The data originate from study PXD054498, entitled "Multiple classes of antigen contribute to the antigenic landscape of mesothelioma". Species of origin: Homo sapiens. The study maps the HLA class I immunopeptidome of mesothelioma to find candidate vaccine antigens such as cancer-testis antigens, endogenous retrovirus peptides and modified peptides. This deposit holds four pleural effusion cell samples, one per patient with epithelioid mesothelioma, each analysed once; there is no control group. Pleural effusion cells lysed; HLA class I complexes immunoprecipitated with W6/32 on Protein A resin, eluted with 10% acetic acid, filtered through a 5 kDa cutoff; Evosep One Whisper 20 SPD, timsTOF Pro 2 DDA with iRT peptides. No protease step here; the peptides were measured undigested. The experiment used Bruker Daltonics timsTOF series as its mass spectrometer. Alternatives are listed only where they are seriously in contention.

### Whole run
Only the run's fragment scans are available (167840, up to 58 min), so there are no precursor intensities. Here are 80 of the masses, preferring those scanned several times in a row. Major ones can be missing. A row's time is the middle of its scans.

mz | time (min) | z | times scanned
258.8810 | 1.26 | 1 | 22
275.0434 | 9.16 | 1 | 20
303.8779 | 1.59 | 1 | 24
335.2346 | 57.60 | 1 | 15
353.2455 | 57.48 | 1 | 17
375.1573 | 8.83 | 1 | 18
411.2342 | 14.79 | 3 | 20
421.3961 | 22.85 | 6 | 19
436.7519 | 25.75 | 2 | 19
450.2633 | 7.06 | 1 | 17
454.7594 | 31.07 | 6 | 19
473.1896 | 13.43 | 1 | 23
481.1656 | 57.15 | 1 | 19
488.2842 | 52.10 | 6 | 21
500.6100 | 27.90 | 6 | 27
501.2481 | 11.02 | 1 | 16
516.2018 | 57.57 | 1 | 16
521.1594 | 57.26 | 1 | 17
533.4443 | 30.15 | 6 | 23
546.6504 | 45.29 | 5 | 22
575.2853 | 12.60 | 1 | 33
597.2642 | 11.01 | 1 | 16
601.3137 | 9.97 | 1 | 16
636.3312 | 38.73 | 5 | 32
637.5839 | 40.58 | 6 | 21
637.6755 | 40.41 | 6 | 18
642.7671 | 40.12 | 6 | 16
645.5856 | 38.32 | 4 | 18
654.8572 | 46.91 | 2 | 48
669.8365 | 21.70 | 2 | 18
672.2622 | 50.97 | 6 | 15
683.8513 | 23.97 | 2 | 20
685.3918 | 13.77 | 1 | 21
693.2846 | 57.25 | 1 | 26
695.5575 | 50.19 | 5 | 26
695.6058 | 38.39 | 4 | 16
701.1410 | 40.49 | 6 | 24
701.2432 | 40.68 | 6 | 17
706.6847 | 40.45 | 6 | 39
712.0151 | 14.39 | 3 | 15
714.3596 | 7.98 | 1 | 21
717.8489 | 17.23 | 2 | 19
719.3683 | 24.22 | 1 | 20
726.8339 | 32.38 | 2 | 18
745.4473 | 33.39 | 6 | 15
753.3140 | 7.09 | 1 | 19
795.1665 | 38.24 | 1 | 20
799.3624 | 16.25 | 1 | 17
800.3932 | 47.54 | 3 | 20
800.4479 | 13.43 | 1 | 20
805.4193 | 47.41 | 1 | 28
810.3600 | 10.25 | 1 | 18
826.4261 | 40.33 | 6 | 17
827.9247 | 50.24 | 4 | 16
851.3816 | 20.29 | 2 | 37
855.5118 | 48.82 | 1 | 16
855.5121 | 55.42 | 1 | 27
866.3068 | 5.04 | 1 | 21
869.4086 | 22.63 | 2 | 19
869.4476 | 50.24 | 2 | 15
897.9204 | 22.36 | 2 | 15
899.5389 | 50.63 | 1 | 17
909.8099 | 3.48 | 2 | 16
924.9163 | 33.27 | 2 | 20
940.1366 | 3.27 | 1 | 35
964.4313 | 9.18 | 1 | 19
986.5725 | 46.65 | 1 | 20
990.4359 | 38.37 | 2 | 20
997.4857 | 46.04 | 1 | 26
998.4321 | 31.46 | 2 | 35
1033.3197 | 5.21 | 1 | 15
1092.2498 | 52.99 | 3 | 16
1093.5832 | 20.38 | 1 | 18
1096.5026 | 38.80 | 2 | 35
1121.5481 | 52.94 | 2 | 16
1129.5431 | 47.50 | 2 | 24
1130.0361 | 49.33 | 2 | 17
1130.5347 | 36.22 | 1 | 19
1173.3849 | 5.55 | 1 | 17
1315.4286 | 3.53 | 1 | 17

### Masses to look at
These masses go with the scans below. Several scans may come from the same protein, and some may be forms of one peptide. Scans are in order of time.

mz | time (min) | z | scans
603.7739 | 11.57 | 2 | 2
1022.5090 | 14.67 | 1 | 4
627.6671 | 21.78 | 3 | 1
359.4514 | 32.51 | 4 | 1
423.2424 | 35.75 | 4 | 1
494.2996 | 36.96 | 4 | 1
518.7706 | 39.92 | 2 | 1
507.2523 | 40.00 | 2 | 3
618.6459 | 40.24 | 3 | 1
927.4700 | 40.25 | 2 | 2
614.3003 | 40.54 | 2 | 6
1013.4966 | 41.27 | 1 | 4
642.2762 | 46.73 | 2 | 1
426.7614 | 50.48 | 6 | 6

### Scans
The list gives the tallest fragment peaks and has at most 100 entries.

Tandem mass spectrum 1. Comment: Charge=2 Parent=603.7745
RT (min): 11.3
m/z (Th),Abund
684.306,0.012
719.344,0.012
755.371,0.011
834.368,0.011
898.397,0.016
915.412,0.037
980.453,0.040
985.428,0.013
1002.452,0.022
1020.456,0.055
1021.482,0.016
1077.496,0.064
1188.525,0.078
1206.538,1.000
Explained peaks: 719.34 y6 | 834.37 y7 +D | 1077.50 y9 +SR | 915.41 b8 | 1002.45 b9 +S | 684.31 b6-NH3 | 898.40 b8-NH3 | 985.43 b9-NH3 | 1206.54 p
Proposed peptides:
1. ESRDGRVDSW (90%)
From: DnaJ homolog subfamily C member 8 (DNAJC8, O75937)

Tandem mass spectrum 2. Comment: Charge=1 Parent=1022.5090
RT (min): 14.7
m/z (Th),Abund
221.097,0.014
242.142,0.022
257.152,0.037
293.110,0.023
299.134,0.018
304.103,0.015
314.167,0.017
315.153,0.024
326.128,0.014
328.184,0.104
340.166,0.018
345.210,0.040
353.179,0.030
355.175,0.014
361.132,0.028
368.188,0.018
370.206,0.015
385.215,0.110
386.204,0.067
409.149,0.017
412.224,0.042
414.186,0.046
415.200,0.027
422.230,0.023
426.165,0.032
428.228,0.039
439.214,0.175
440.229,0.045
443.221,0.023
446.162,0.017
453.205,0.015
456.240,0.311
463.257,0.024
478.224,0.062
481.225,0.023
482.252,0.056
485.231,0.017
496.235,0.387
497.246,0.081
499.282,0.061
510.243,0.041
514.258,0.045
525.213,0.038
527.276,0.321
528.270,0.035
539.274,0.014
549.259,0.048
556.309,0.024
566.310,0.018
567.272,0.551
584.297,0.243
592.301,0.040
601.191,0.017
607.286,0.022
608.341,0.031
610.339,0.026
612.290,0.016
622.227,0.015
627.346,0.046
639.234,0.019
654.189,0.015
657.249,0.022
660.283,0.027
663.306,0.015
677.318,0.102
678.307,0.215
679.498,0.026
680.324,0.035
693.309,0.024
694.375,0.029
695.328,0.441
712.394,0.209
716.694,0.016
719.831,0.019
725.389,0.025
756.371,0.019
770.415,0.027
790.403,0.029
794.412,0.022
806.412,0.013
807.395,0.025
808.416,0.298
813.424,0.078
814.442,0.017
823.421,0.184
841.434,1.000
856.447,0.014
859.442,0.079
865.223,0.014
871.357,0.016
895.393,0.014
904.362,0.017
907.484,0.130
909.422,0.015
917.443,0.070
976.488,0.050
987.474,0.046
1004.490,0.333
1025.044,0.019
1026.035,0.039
Explained peaks: 439.21 y3 +KEY | 496.24 y4 +G | 567.27 y5 +A | 695.33 y6 +Q | 808.42 y7 +I | 907.48 y8 +V | 328.18 b3 +DVI | 456.24 b4 +Q | 527.28 b5 +A | 584.30 b6 +G | 712.39 b7 +K | 841.43 b8 +E | 293.11 y2-H2O | 478.22 y4-H2O | 549.26 y5-H2O | 677.32 y6-H2O | 678.31 y6-NH3 | 790.40 y7-H2O | 694.38 b7-H2O | 823.42 b8-H2O | 499.28 a5 | 556.31 a6 | 1004.49 p-H2O | 370.21 int IQAG | 385.22 int QAGK | 386.20 int AGKE | 497.25 y4 isotope | 528.27 b5 isotope
Proposed peptides:
1. DVIQAGKEY (99%)
From: DnaJ homolog subfamily C member 8 (DNAJC8, O75937)

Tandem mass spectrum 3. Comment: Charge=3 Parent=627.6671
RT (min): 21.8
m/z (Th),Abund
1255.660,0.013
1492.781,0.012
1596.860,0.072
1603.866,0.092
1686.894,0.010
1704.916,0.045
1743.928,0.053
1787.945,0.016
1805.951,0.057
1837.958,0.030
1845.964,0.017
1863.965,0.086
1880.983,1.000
Explained peaks: 1596.86 y14 | 1743.93 y15 +F | 1603.87 b13 | 1704.92 b14 +T | 1805.95 b15 +T | 1686.89 b14-H2O | 1787.95 b15-H2O | 1880.98 p
Proposed peptides:
1. HFWGLRVRGQHTKTTG (90%)
From: Small ribosomal subunit protein uS13 (RPS18, P62269)

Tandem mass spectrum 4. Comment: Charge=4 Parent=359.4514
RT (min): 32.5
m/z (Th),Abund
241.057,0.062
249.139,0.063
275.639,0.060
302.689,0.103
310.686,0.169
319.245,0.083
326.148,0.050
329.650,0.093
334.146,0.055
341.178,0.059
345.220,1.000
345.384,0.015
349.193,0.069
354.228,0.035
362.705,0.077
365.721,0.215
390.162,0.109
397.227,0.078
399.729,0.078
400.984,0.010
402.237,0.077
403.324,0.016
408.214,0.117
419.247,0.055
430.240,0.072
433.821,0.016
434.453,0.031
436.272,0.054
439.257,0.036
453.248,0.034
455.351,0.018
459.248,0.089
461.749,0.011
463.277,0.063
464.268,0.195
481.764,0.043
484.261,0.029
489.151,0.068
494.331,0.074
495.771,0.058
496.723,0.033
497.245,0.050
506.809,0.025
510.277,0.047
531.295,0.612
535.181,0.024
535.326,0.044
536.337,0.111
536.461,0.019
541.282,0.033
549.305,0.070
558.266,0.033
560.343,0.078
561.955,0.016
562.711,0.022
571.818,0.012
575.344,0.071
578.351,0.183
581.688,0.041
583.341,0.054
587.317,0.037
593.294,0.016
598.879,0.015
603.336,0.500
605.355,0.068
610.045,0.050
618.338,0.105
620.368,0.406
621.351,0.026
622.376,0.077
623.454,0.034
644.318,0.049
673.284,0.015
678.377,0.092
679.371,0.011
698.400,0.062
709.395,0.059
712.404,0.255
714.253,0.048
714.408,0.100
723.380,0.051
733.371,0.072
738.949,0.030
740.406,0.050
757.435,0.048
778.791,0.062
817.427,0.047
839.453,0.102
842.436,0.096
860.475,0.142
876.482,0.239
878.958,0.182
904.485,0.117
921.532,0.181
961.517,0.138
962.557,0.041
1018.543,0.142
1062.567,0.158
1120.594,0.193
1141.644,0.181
Explained peaks: 345.22 y3 +GLR | 531.30 y4 +W | 678.38 y5 +F | 408.21 y6^2+ +H | 1141.64 y9 +GLR | 464.27 b4 | 620.37 b5 +R | 310.69 b5^2+ | 757.44 b6 +H | 904.49 b7 +F | 603.34 b5-NH3 | 740.41 b6-NH3 | 436.27 a4 | 679.37 y5 isotope
Proposed peptides:
1. HRGLRHFWGLR (98%)
From: Small ribosomal subunit protein uS13 (RPS18, P62269)

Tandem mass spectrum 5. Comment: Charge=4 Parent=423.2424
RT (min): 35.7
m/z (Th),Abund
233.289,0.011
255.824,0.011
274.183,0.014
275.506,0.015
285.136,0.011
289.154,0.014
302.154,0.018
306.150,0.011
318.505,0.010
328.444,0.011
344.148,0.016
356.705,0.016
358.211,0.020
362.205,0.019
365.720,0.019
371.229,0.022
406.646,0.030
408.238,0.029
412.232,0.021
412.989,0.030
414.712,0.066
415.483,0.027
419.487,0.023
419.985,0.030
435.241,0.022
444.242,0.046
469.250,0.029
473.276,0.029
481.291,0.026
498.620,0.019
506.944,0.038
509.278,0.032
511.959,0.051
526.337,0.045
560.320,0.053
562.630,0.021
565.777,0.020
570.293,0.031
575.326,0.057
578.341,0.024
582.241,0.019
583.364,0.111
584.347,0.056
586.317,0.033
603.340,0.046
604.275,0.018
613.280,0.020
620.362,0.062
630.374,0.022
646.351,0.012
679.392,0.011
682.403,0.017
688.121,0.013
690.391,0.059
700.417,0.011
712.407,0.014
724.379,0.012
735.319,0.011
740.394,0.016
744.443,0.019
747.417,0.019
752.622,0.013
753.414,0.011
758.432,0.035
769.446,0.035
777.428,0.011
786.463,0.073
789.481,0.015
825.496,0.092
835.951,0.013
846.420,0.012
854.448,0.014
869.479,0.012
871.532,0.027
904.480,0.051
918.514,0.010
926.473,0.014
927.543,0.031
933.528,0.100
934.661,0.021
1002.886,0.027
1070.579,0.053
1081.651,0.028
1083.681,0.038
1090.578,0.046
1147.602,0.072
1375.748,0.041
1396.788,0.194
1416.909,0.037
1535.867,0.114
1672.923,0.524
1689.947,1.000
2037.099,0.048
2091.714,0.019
Against scan 4, this peptide measures about 255.16 Da heavier. The peaks in common include scan 4's b5 and b7. Moved by the same mass: that scan's y4 to 786.46 (y6 here), y5 to 933.53 (y7 here), y9 to 1396.79 (y11 here).
Explained peaks: 274.18 y2 +VR | 786.46 y6 | 933.53 y7 +F | 1070.58 y8 +H | 1396.79 y11 +GLR | 620.36 b5 | 904.48 b7 +HF | 1090.58 b8 +W | 1147.60 b9 +G | 758.43 b12^2+ +LRV | 526.34 y4-NH3 | 583.36 y5-NH3 | 769.45 y6-NH3 | 690.39 y11-NH3^2+ | 1535.87 y12-NH3 | 603.34 b5-NH3 | 740.39 b6-NH3 | 444.24 b7-NH3^2+ | 565.78 b9-NH3^2+ | 1689.95 p
Proposed peptides:
1. HRGLRHFWGLRVR (99%)
From: Small ribosomal subunit protein uS13 (RPS18, P62269)

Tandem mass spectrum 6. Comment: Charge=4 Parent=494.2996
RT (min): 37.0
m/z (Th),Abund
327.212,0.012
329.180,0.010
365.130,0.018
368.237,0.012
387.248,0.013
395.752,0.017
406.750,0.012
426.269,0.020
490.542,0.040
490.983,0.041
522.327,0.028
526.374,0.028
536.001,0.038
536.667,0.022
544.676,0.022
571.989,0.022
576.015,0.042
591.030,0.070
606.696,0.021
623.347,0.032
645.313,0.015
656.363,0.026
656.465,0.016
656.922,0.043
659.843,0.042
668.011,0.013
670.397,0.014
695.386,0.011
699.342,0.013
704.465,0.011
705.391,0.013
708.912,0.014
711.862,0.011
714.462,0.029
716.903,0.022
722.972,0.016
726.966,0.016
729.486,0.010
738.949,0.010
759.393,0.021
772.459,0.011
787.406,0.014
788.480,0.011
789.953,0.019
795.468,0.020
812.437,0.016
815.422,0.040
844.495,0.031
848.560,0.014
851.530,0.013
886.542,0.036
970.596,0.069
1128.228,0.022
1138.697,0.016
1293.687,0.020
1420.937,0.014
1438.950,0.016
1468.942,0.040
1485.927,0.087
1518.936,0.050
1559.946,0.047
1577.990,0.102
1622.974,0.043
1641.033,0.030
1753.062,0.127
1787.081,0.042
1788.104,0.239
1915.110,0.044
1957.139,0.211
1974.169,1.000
Explained peaks: 645.31 y4 | 815.42 y6 +GL | 606.70 y14^3+ | 526.37 b4 | 387.25 b9^3+ | 1485.93 b12 +GLR | 1622.97 b13 +H | 659.84 y10-NH3^2+ | 844.50 y13-NH3^2+ | 848.56 b7-H2O | 656.92 b11-NH3^2+ | 1468.94 b12-NH3 | 1753.06 b14-NH3 | 1974.17 p
Proposed peptides:
1. RLKKIRAHRGLRHFW (90%)
From: Small ribosomal subunit protein uS13 (RPS18, P62269)

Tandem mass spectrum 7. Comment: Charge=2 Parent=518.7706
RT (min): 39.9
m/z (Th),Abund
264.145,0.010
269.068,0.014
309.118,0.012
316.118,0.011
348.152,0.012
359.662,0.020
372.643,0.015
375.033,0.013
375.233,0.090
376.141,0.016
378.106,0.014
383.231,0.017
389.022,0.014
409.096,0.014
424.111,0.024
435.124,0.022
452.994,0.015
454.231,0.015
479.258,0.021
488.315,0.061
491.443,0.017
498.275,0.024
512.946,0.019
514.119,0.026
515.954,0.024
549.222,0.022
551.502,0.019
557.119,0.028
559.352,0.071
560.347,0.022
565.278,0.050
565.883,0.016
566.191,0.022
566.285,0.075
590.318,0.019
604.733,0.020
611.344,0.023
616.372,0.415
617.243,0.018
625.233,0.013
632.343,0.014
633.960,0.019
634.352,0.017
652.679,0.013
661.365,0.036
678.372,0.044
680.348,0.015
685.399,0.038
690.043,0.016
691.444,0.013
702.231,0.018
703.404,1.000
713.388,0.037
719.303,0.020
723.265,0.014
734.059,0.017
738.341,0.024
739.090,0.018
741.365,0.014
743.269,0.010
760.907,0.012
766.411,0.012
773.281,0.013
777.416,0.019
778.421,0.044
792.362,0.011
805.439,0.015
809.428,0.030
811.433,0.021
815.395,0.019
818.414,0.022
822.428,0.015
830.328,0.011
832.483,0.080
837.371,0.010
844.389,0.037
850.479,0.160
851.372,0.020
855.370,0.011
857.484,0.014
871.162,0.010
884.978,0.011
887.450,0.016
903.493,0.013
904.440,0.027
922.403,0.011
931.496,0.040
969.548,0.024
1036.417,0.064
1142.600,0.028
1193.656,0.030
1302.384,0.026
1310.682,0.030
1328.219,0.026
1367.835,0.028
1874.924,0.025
Explained peaks: 375.23 y3 +RSL | 488.32 y4 +L | 559.35 y5 +A | 616.37 y6 +G | 703.40 y7 +S | 850.48 y8 +F | 549.22 b6 | 818.41 b8 +LR | 685.40 y7-H2O | 903.49 y9-H2O | 560.35 y5 isotope
Proposed peptides:
1. DAFSGALRSL (99%)
From: Palmitoyltransferase ZDHHC8 (ZDHHC8, Q9ULC8)

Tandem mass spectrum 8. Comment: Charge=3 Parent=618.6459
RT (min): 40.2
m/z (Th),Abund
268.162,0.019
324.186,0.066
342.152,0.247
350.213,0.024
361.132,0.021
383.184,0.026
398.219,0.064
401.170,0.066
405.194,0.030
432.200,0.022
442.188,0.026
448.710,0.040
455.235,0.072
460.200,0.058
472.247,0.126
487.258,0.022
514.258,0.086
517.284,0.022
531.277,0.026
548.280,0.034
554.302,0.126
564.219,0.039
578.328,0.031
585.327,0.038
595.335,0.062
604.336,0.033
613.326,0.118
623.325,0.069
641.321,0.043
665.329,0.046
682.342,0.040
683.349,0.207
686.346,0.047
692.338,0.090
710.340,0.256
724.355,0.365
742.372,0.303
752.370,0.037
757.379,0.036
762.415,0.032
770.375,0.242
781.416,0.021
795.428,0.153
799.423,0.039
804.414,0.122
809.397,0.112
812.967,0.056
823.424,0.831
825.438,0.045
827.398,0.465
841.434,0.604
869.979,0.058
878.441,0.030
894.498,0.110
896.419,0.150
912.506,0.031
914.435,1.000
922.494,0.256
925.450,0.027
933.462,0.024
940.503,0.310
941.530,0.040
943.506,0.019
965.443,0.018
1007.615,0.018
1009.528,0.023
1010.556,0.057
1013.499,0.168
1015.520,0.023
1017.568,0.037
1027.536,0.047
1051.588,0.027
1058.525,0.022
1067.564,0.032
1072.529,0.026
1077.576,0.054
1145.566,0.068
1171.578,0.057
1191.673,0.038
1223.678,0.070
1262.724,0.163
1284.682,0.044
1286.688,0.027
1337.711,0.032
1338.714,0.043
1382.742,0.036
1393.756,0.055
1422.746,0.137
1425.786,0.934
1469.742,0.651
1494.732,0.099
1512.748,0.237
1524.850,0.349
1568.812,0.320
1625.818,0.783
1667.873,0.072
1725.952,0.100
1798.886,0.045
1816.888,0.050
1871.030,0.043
Explained peaks: 342.15 y2 +HW | 455.24 y3 +L | 554.30 y4 +V | 683.35 y5 +E | 770.38 y6 +S | 827.40 y7 +G | 914.44 y8 +S | 1013.50 y9 +V | 692.34 y12^2+ +RDV | 1625.82 y14 +IE | 742.37 b6 | 841.43 b7 +V | 940.50 b8 +V | 1027.54 b9 +S | 1171.58 b11 +GS | 1512.75 b14 +EVL | 825.44 b15^2+ +H | 665.33 y5-H2O | 752.37 y6-H2O | 809.40 y7-H2O | 405.19 y7-H2O^2+ | 896.42 y8-H2O | 448.71 y8-H2O^2+ | 804.41 y14-H2O^2+ | 324.19 b3-H2O | 724.36 b6-H2O | 823.42 b7-H2O | 922.49 b8-H2O | 1009.53 b9-H2O | 912.51 a8 | 350.21 int VLH | 361.13 int SGSE | 401.17 int ERD | 514.26 int IERD
Proposed peptides:
1. EVIERDVVSGSEVLHW (99%)
From: StAR-related lipid transfer protein 7, mitochondrial (STARD7, Q9NQZ5)

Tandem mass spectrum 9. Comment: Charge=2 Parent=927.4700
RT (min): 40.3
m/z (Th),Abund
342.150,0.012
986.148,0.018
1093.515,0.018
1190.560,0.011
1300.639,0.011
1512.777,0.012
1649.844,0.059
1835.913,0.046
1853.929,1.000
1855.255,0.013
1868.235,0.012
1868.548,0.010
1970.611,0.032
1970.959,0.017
Explained peaks: 342.15 y2 +HW | 1300.64 b12 | 1512.78 b14 +VL | 1649.84 b15 +H | 1853.93 p
Proposed peptides:
1. EVIERDVVSGSEVLHW (60%)
2. another sequence or form (40%)
From: StAR-related lipid transfer protein 7, mitochondrial (STARD7, Q9NQZ5), if the peptide is right

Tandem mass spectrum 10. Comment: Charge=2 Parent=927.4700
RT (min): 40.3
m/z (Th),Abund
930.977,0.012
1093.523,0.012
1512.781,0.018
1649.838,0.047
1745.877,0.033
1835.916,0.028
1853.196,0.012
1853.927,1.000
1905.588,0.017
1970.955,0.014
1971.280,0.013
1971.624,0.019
Explained peaks: 1512.78 b14 | 1649.84 b15 +H | 1853.93 p
Proposed peptides:
1. EVIERDVVSGSEVLHW (60%)
2. another sequence or form (40%)
From: StAR-related lipid transfer protein 7, mitochondrial (STARD7, Q9NQZ5), if the peptide is right

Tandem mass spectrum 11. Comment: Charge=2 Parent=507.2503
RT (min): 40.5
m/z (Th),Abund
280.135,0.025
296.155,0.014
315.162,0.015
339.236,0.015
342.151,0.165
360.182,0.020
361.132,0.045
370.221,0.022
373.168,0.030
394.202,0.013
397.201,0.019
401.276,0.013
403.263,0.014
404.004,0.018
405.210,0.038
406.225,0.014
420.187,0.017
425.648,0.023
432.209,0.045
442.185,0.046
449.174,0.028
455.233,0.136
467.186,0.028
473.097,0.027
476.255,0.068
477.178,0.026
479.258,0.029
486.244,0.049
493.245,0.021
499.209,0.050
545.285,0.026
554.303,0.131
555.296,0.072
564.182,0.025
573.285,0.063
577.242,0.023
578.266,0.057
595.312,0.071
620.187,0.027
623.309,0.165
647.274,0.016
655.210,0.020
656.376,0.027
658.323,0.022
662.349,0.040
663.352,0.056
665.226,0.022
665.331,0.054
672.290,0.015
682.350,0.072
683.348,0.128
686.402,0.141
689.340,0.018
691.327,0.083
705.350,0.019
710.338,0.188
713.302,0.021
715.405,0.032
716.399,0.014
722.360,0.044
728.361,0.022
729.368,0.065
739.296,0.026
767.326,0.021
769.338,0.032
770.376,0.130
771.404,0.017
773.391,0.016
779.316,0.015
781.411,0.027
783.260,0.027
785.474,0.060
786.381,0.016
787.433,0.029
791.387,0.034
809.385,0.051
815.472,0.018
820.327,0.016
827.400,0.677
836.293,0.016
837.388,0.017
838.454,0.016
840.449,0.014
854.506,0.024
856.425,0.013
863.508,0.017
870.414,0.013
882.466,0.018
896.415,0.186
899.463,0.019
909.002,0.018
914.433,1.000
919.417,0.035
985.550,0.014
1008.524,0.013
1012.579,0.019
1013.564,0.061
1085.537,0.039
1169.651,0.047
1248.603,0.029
Relative to scan 8, this peptide measures about 840.43 Da lighter. Shared peaks include scan 8's y2, y3, y4, y5, y6, y7 and y8.
Explained peaks: 342.15 y2 +HW | 455.23 y3 +L | 554.30 y4 +V | 683.35 y5 +E | 770.38 y6 +S | 827.40 y7 +G | 914.43 y8 +S | 809.39 b8 | 405.21 b8^2+ | 665.33 y5-H2O | 896.42 y8-H2O | 442.19 b5-H2O | 791.39 b8-H2O | 781.41 a8 | 361.13 int SGSE | 373.17 int GSEV | 479.26 int EVLH
Proposed peptides:
1. VSGSEVLHW (99%)
From: StAR-related lipid transfer protein 7, mitochondrial (STARD7, Q9NQZ5)

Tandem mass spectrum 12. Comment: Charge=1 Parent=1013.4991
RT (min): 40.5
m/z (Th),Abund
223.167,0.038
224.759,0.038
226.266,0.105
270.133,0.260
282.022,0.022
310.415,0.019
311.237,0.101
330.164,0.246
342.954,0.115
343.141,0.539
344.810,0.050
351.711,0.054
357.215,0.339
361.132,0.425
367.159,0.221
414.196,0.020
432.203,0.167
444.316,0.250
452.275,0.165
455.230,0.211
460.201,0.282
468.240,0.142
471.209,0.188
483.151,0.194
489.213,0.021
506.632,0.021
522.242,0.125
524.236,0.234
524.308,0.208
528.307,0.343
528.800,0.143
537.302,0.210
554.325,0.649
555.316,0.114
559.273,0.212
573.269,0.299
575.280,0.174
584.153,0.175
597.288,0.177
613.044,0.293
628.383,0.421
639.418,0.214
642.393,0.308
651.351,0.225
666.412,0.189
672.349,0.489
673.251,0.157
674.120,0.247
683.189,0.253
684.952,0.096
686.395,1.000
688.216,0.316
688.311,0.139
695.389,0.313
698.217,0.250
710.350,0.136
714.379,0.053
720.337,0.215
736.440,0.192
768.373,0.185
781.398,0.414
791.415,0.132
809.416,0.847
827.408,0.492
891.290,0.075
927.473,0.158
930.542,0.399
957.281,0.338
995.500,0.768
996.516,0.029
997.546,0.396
Explained peaks: 455.23 y4 | 827.41 y7 +SRE | 559.27 b5 | 672.35 b6 +L | 809.42 b7 +H | 791.42 b7-H2O | 995.50 p-H2O | 996.52 p-H2O isotope
Proposed peptides:
1. SVSRELHAD (60%)
2. VSGSEVLHW (25%)

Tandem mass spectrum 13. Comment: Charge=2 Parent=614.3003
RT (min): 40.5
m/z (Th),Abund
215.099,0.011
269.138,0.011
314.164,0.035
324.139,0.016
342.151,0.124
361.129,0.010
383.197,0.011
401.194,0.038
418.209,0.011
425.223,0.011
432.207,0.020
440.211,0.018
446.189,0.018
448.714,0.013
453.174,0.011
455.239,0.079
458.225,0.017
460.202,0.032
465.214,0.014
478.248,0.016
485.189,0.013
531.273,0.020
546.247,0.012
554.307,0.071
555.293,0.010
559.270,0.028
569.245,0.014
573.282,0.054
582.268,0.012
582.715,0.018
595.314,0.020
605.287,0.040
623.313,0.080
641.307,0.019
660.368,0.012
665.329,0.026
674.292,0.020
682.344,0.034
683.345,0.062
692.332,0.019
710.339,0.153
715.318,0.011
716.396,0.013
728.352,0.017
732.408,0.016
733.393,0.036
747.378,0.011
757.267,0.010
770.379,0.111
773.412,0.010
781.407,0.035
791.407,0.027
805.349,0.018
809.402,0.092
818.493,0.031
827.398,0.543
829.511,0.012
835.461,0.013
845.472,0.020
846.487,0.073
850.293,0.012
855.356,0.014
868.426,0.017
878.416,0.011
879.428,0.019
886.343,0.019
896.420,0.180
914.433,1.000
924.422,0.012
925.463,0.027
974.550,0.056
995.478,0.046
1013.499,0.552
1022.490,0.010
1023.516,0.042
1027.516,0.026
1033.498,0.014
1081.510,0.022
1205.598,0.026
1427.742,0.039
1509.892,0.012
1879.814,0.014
Against scan 11, the neutral mass is about 214.10 Da heavier. Recurring here: that scan's y2, y3, y4, y5, y6, y7 and y8.
Explained peaks: 342.15 y2 +HW | 455.24 y3 +L | 554.31 y4 +V | 683.35 y5 +E | 770.38 y6 +S | 827.40 y7 +G | 914.43 y8 +S | 1013.50 y9 +V | 215.10 b2 +DV | 314.16 b3 +V | 401.19 b4 +S | 458.23 b5 +G | 674.29 b7 +SE | 1023.52 b10 +VLH | 324.14 y2-H2O | 665.33 y5-H2O | 809.40 y7-H2O | 896.42 y8-H2O | 448.71 y8-H2O^2+ | 995.48 y9-H2O | 383.20 b4-H2O | 440.21 b5-H2O | 868.43 b9-H2O | 605.29 p-H2O^2+ | 361.13 int SGSE
Proposed peptides:
1. DVVSGSEVLHW (99%)
From: StAR-related lipid transfer protein 7, mitochondrial (STARD7, Q9NQZ5)

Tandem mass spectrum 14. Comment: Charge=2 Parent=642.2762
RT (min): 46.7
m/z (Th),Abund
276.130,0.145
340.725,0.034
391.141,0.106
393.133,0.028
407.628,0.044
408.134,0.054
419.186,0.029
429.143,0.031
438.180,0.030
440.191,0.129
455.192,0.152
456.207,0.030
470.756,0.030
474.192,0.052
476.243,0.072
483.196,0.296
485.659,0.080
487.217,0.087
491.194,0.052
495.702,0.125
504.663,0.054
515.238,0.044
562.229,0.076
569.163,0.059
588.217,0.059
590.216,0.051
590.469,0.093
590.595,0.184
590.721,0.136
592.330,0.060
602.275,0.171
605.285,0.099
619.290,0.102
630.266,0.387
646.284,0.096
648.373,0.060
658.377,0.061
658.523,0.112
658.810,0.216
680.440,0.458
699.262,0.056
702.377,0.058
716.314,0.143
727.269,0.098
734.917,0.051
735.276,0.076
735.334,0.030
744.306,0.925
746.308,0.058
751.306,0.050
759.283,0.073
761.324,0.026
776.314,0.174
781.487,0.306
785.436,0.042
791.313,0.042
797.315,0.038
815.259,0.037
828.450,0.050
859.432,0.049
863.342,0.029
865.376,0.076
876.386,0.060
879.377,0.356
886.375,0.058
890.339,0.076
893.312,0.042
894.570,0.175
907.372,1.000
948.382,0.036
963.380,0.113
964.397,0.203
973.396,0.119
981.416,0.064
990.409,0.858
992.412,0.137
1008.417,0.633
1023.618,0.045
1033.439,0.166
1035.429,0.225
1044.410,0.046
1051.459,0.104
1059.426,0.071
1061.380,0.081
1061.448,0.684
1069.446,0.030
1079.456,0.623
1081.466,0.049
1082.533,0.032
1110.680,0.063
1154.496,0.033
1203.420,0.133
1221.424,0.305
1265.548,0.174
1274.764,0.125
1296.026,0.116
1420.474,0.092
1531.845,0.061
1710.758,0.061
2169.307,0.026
Explained peaks: 276.13 y2 +AW | 1069.45 y8 | 483.20 b4 | 630.27 b5 +F | 744.31 b6 +N | 907.37 b7 +Y | 1008.42 b8 +T | 1079.46 b9 +A | 890.34 b7-NH3 | 990.41 b8-H2O | 495.70 b8-H2O^2+ | 1061.45 b9-H2O | 602.28 a5 | 716.31 a6 | 879.38 a7 | 1051.46 a9 | 515.24 int VMHF | 562.23 int HFNY
Proposed peptides:
1. DVMHFNYTAW (99%)
From: Receptor-type tyrosine-protein phosphatase O (PTPRO, Q16827)
Likely co-fragmented peptide: GGFEITPPVVLR, charge 2, m/z 642.86; its peaks: 605.29 b6 | 680.44 y6 | 781.49 y7 | 894.57 y8 | 1023.62 y9

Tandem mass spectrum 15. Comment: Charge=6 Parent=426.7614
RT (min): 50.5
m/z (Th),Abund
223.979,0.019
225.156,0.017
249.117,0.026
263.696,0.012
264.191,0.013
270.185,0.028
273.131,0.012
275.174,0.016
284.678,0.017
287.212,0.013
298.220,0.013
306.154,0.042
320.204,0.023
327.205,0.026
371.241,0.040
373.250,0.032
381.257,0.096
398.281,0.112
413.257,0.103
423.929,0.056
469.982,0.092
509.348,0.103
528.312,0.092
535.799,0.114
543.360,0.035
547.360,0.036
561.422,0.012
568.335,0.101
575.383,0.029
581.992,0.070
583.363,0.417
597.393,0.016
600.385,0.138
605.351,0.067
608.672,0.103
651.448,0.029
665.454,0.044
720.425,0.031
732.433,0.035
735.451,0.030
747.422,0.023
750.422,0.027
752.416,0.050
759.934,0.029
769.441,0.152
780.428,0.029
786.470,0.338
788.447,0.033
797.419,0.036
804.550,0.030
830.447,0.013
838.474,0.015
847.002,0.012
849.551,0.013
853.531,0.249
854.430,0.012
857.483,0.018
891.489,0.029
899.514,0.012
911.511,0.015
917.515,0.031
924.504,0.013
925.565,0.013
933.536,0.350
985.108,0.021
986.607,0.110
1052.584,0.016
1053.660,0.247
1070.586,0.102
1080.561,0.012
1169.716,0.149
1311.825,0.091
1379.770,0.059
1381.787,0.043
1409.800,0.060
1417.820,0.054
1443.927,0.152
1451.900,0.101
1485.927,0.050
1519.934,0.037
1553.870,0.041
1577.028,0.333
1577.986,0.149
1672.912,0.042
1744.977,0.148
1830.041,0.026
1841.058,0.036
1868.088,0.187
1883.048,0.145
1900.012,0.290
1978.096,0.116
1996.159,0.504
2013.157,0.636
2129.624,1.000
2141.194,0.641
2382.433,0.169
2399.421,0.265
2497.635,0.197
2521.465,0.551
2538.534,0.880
Against scan 5, the neutral mass is about 865.58 Da heavier. Recurring here: scan 5's y6, y7 and y8. Moved by the same mass: scan 5's b5 to 1485.93 (b12 here), b9 to 2013.16 (b16 here).
Explained peaks: 543.36 y4 | 600.39 y5 +G | 786.47 y6 +W | 933.54 y7 +F | 1070.59 y8 +H | 535.80 y8^2+ | 2399.42 y19 | 270.19 b2 +RL | 398.28 b3 +K | 263.70 b4^2+ +K | 665.45 b11^2+ | 1485.93 b12 +R | 2013.16 b16 | 413.26 y3-NH3 | 583.36 y5-NH3 | 769.44 y6-NH3 | 605.35 y9-NH3^2+ | 1379.77 y11-NH3 | 1672.91 y13-NH3 | 1900.01 y15-NH3 | 2141.19 y17-NH3 | 2382.43 y19-NH3 | 381.26 b3-NH3 | 509.35 b4-NH3 | 849.55 b7-NH3 | 986.61 b8-NH3 | 1311.83 b11-H2O | 1996.16 b16-NH3 | 423.93 p-NH3^6+ | 327.21 int RGL
Proposed peptides:
1. RLKKIRAHRGLRHFWGLRVR (99%)
From: Small ribosomal subunit protein uS13 (RPS18, P62269)

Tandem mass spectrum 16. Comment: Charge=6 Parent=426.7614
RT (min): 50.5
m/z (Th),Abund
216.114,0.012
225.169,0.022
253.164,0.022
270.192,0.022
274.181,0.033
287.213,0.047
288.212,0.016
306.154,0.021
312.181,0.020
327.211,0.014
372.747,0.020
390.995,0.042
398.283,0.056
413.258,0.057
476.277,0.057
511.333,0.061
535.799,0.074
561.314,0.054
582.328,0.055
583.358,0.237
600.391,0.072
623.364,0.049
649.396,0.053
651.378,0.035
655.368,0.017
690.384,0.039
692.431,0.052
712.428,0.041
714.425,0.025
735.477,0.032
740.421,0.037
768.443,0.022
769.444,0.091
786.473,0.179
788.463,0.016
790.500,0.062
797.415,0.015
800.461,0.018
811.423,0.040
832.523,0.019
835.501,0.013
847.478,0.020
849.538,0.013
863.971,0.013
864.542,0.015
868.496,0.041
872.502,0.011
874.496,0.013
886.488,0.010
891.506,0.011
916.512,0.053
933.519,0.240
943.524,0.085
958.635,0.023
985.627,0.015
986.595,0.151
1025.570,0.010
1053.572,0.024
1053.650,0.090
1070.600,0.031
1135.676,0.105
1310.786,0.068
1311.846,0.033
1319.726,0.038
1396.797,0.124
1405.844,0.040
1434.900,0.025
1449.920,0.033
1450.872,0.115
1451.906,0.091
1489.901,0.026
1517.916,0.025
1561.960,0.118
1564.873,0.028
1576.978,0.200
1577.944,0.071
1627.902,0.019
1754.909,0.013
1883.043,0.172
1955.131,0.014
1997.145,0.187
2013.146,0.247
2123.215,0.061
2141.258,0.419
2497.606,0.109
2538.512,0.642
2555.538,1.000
The same precursor as scan 15 and at about the same time. Recurring here: that scan's b2, b3, b16, y5, y6, y7, y8 and y8^2+.
Explained peaks: 274.18 y2 +VR | 600.39 y5 +GLR | 786.47 y6 +W | 933.52 y7 +F | 1070.60 y8 +H | 535.80 y8^2+ | 1396.80 y11 +GLR | 800.46 y19^3+ | 270.19 b2 +RL | 398.28 b3 +K | 2013.15 b16 | 413.26 y3-NH3 | 583.36 y5-NH3 | 769.44 y6-NH3 | 916.51 y7-NH3 | 1053.57 y8-NH3 | 690.38 y11-NH3^2+ | 768.44 y12-NH3^2+ | 872.50 y14-NH3^2+ | 2141.26 y17-NH3 | 253.16 b2-NH3 | 849.54 b7-NH3 | 985.63 b8-H2O | 986.60 b8-NH3 | 1311.85 b11-H2O | 2555.54 p | 327.21 int RGL
Proposed peptides:
1. RLKKIRAHRGLRHFWGLRVR (99%)
From: Small ribosomal subunit protein uS13 (RPS18, P62269)

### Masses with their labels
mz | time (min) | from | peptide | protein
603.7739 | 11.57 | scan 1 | ESRDGRVDSW | DNAJC8
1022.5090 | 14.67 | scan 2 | DVIQAGKEY | DNAJC8
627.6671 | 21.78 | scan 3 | HFWGLRVRGQHTKTTG | RPS18
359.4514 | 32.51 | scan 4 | HRGLRHFWGLR | RPS18
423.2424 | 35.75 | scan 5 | HRGLRHFWGLRVR | RPS18
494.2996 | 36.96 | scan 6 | RLKKIRAHRGLRHFW | RPS18
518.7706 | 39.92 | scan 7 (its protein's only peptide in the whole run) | DAFSGALRSL | ZDHHC8 (rests on one peptide)
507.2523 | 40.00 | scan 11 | VSGSEVLHW | STARD7
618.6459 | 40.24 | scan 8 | EVIERDVVSGSEVLHW | STARD7
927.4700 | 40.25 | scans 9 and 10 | EVIERDVVSGSEVLHW (uncertain) | STARD7, if the peptide is right
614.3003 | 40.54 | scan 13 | DVVSGSEVLHW | STARD7
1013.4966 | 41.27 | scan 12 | SVSRELHAD (uncertain) | -
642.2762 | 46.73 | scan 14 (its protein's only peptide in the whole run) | DVMHFNYTAW | PTPRO (rests on one peptide)
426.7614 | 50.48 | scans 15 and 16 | RLKKIRAHRGLRHFWGLRVR | RPS18

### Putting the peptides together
- Scans 1 and 2: 2 peptides of DnaJ homolog subfamily C member 8 (DNAJC8, O75937). These scans cover residues 121-129 and 214-223 of its 253 residues.
- Scans 3, 4, 5, 6, 15 and 16: 5 peptides of Small ribosomal subunit protein uS13 (RPS18, P62269). These scans cover residues 113-140 of its 152 residues.
- Scans 8, 11 and 13: 3 peptides of StAR-related lipid transfer protein 7, mitochondrial (STARD7, Q9NQZ5). These scans cover residues 200-215 of its 370 residues. Scans 9 and 10 may belong here too.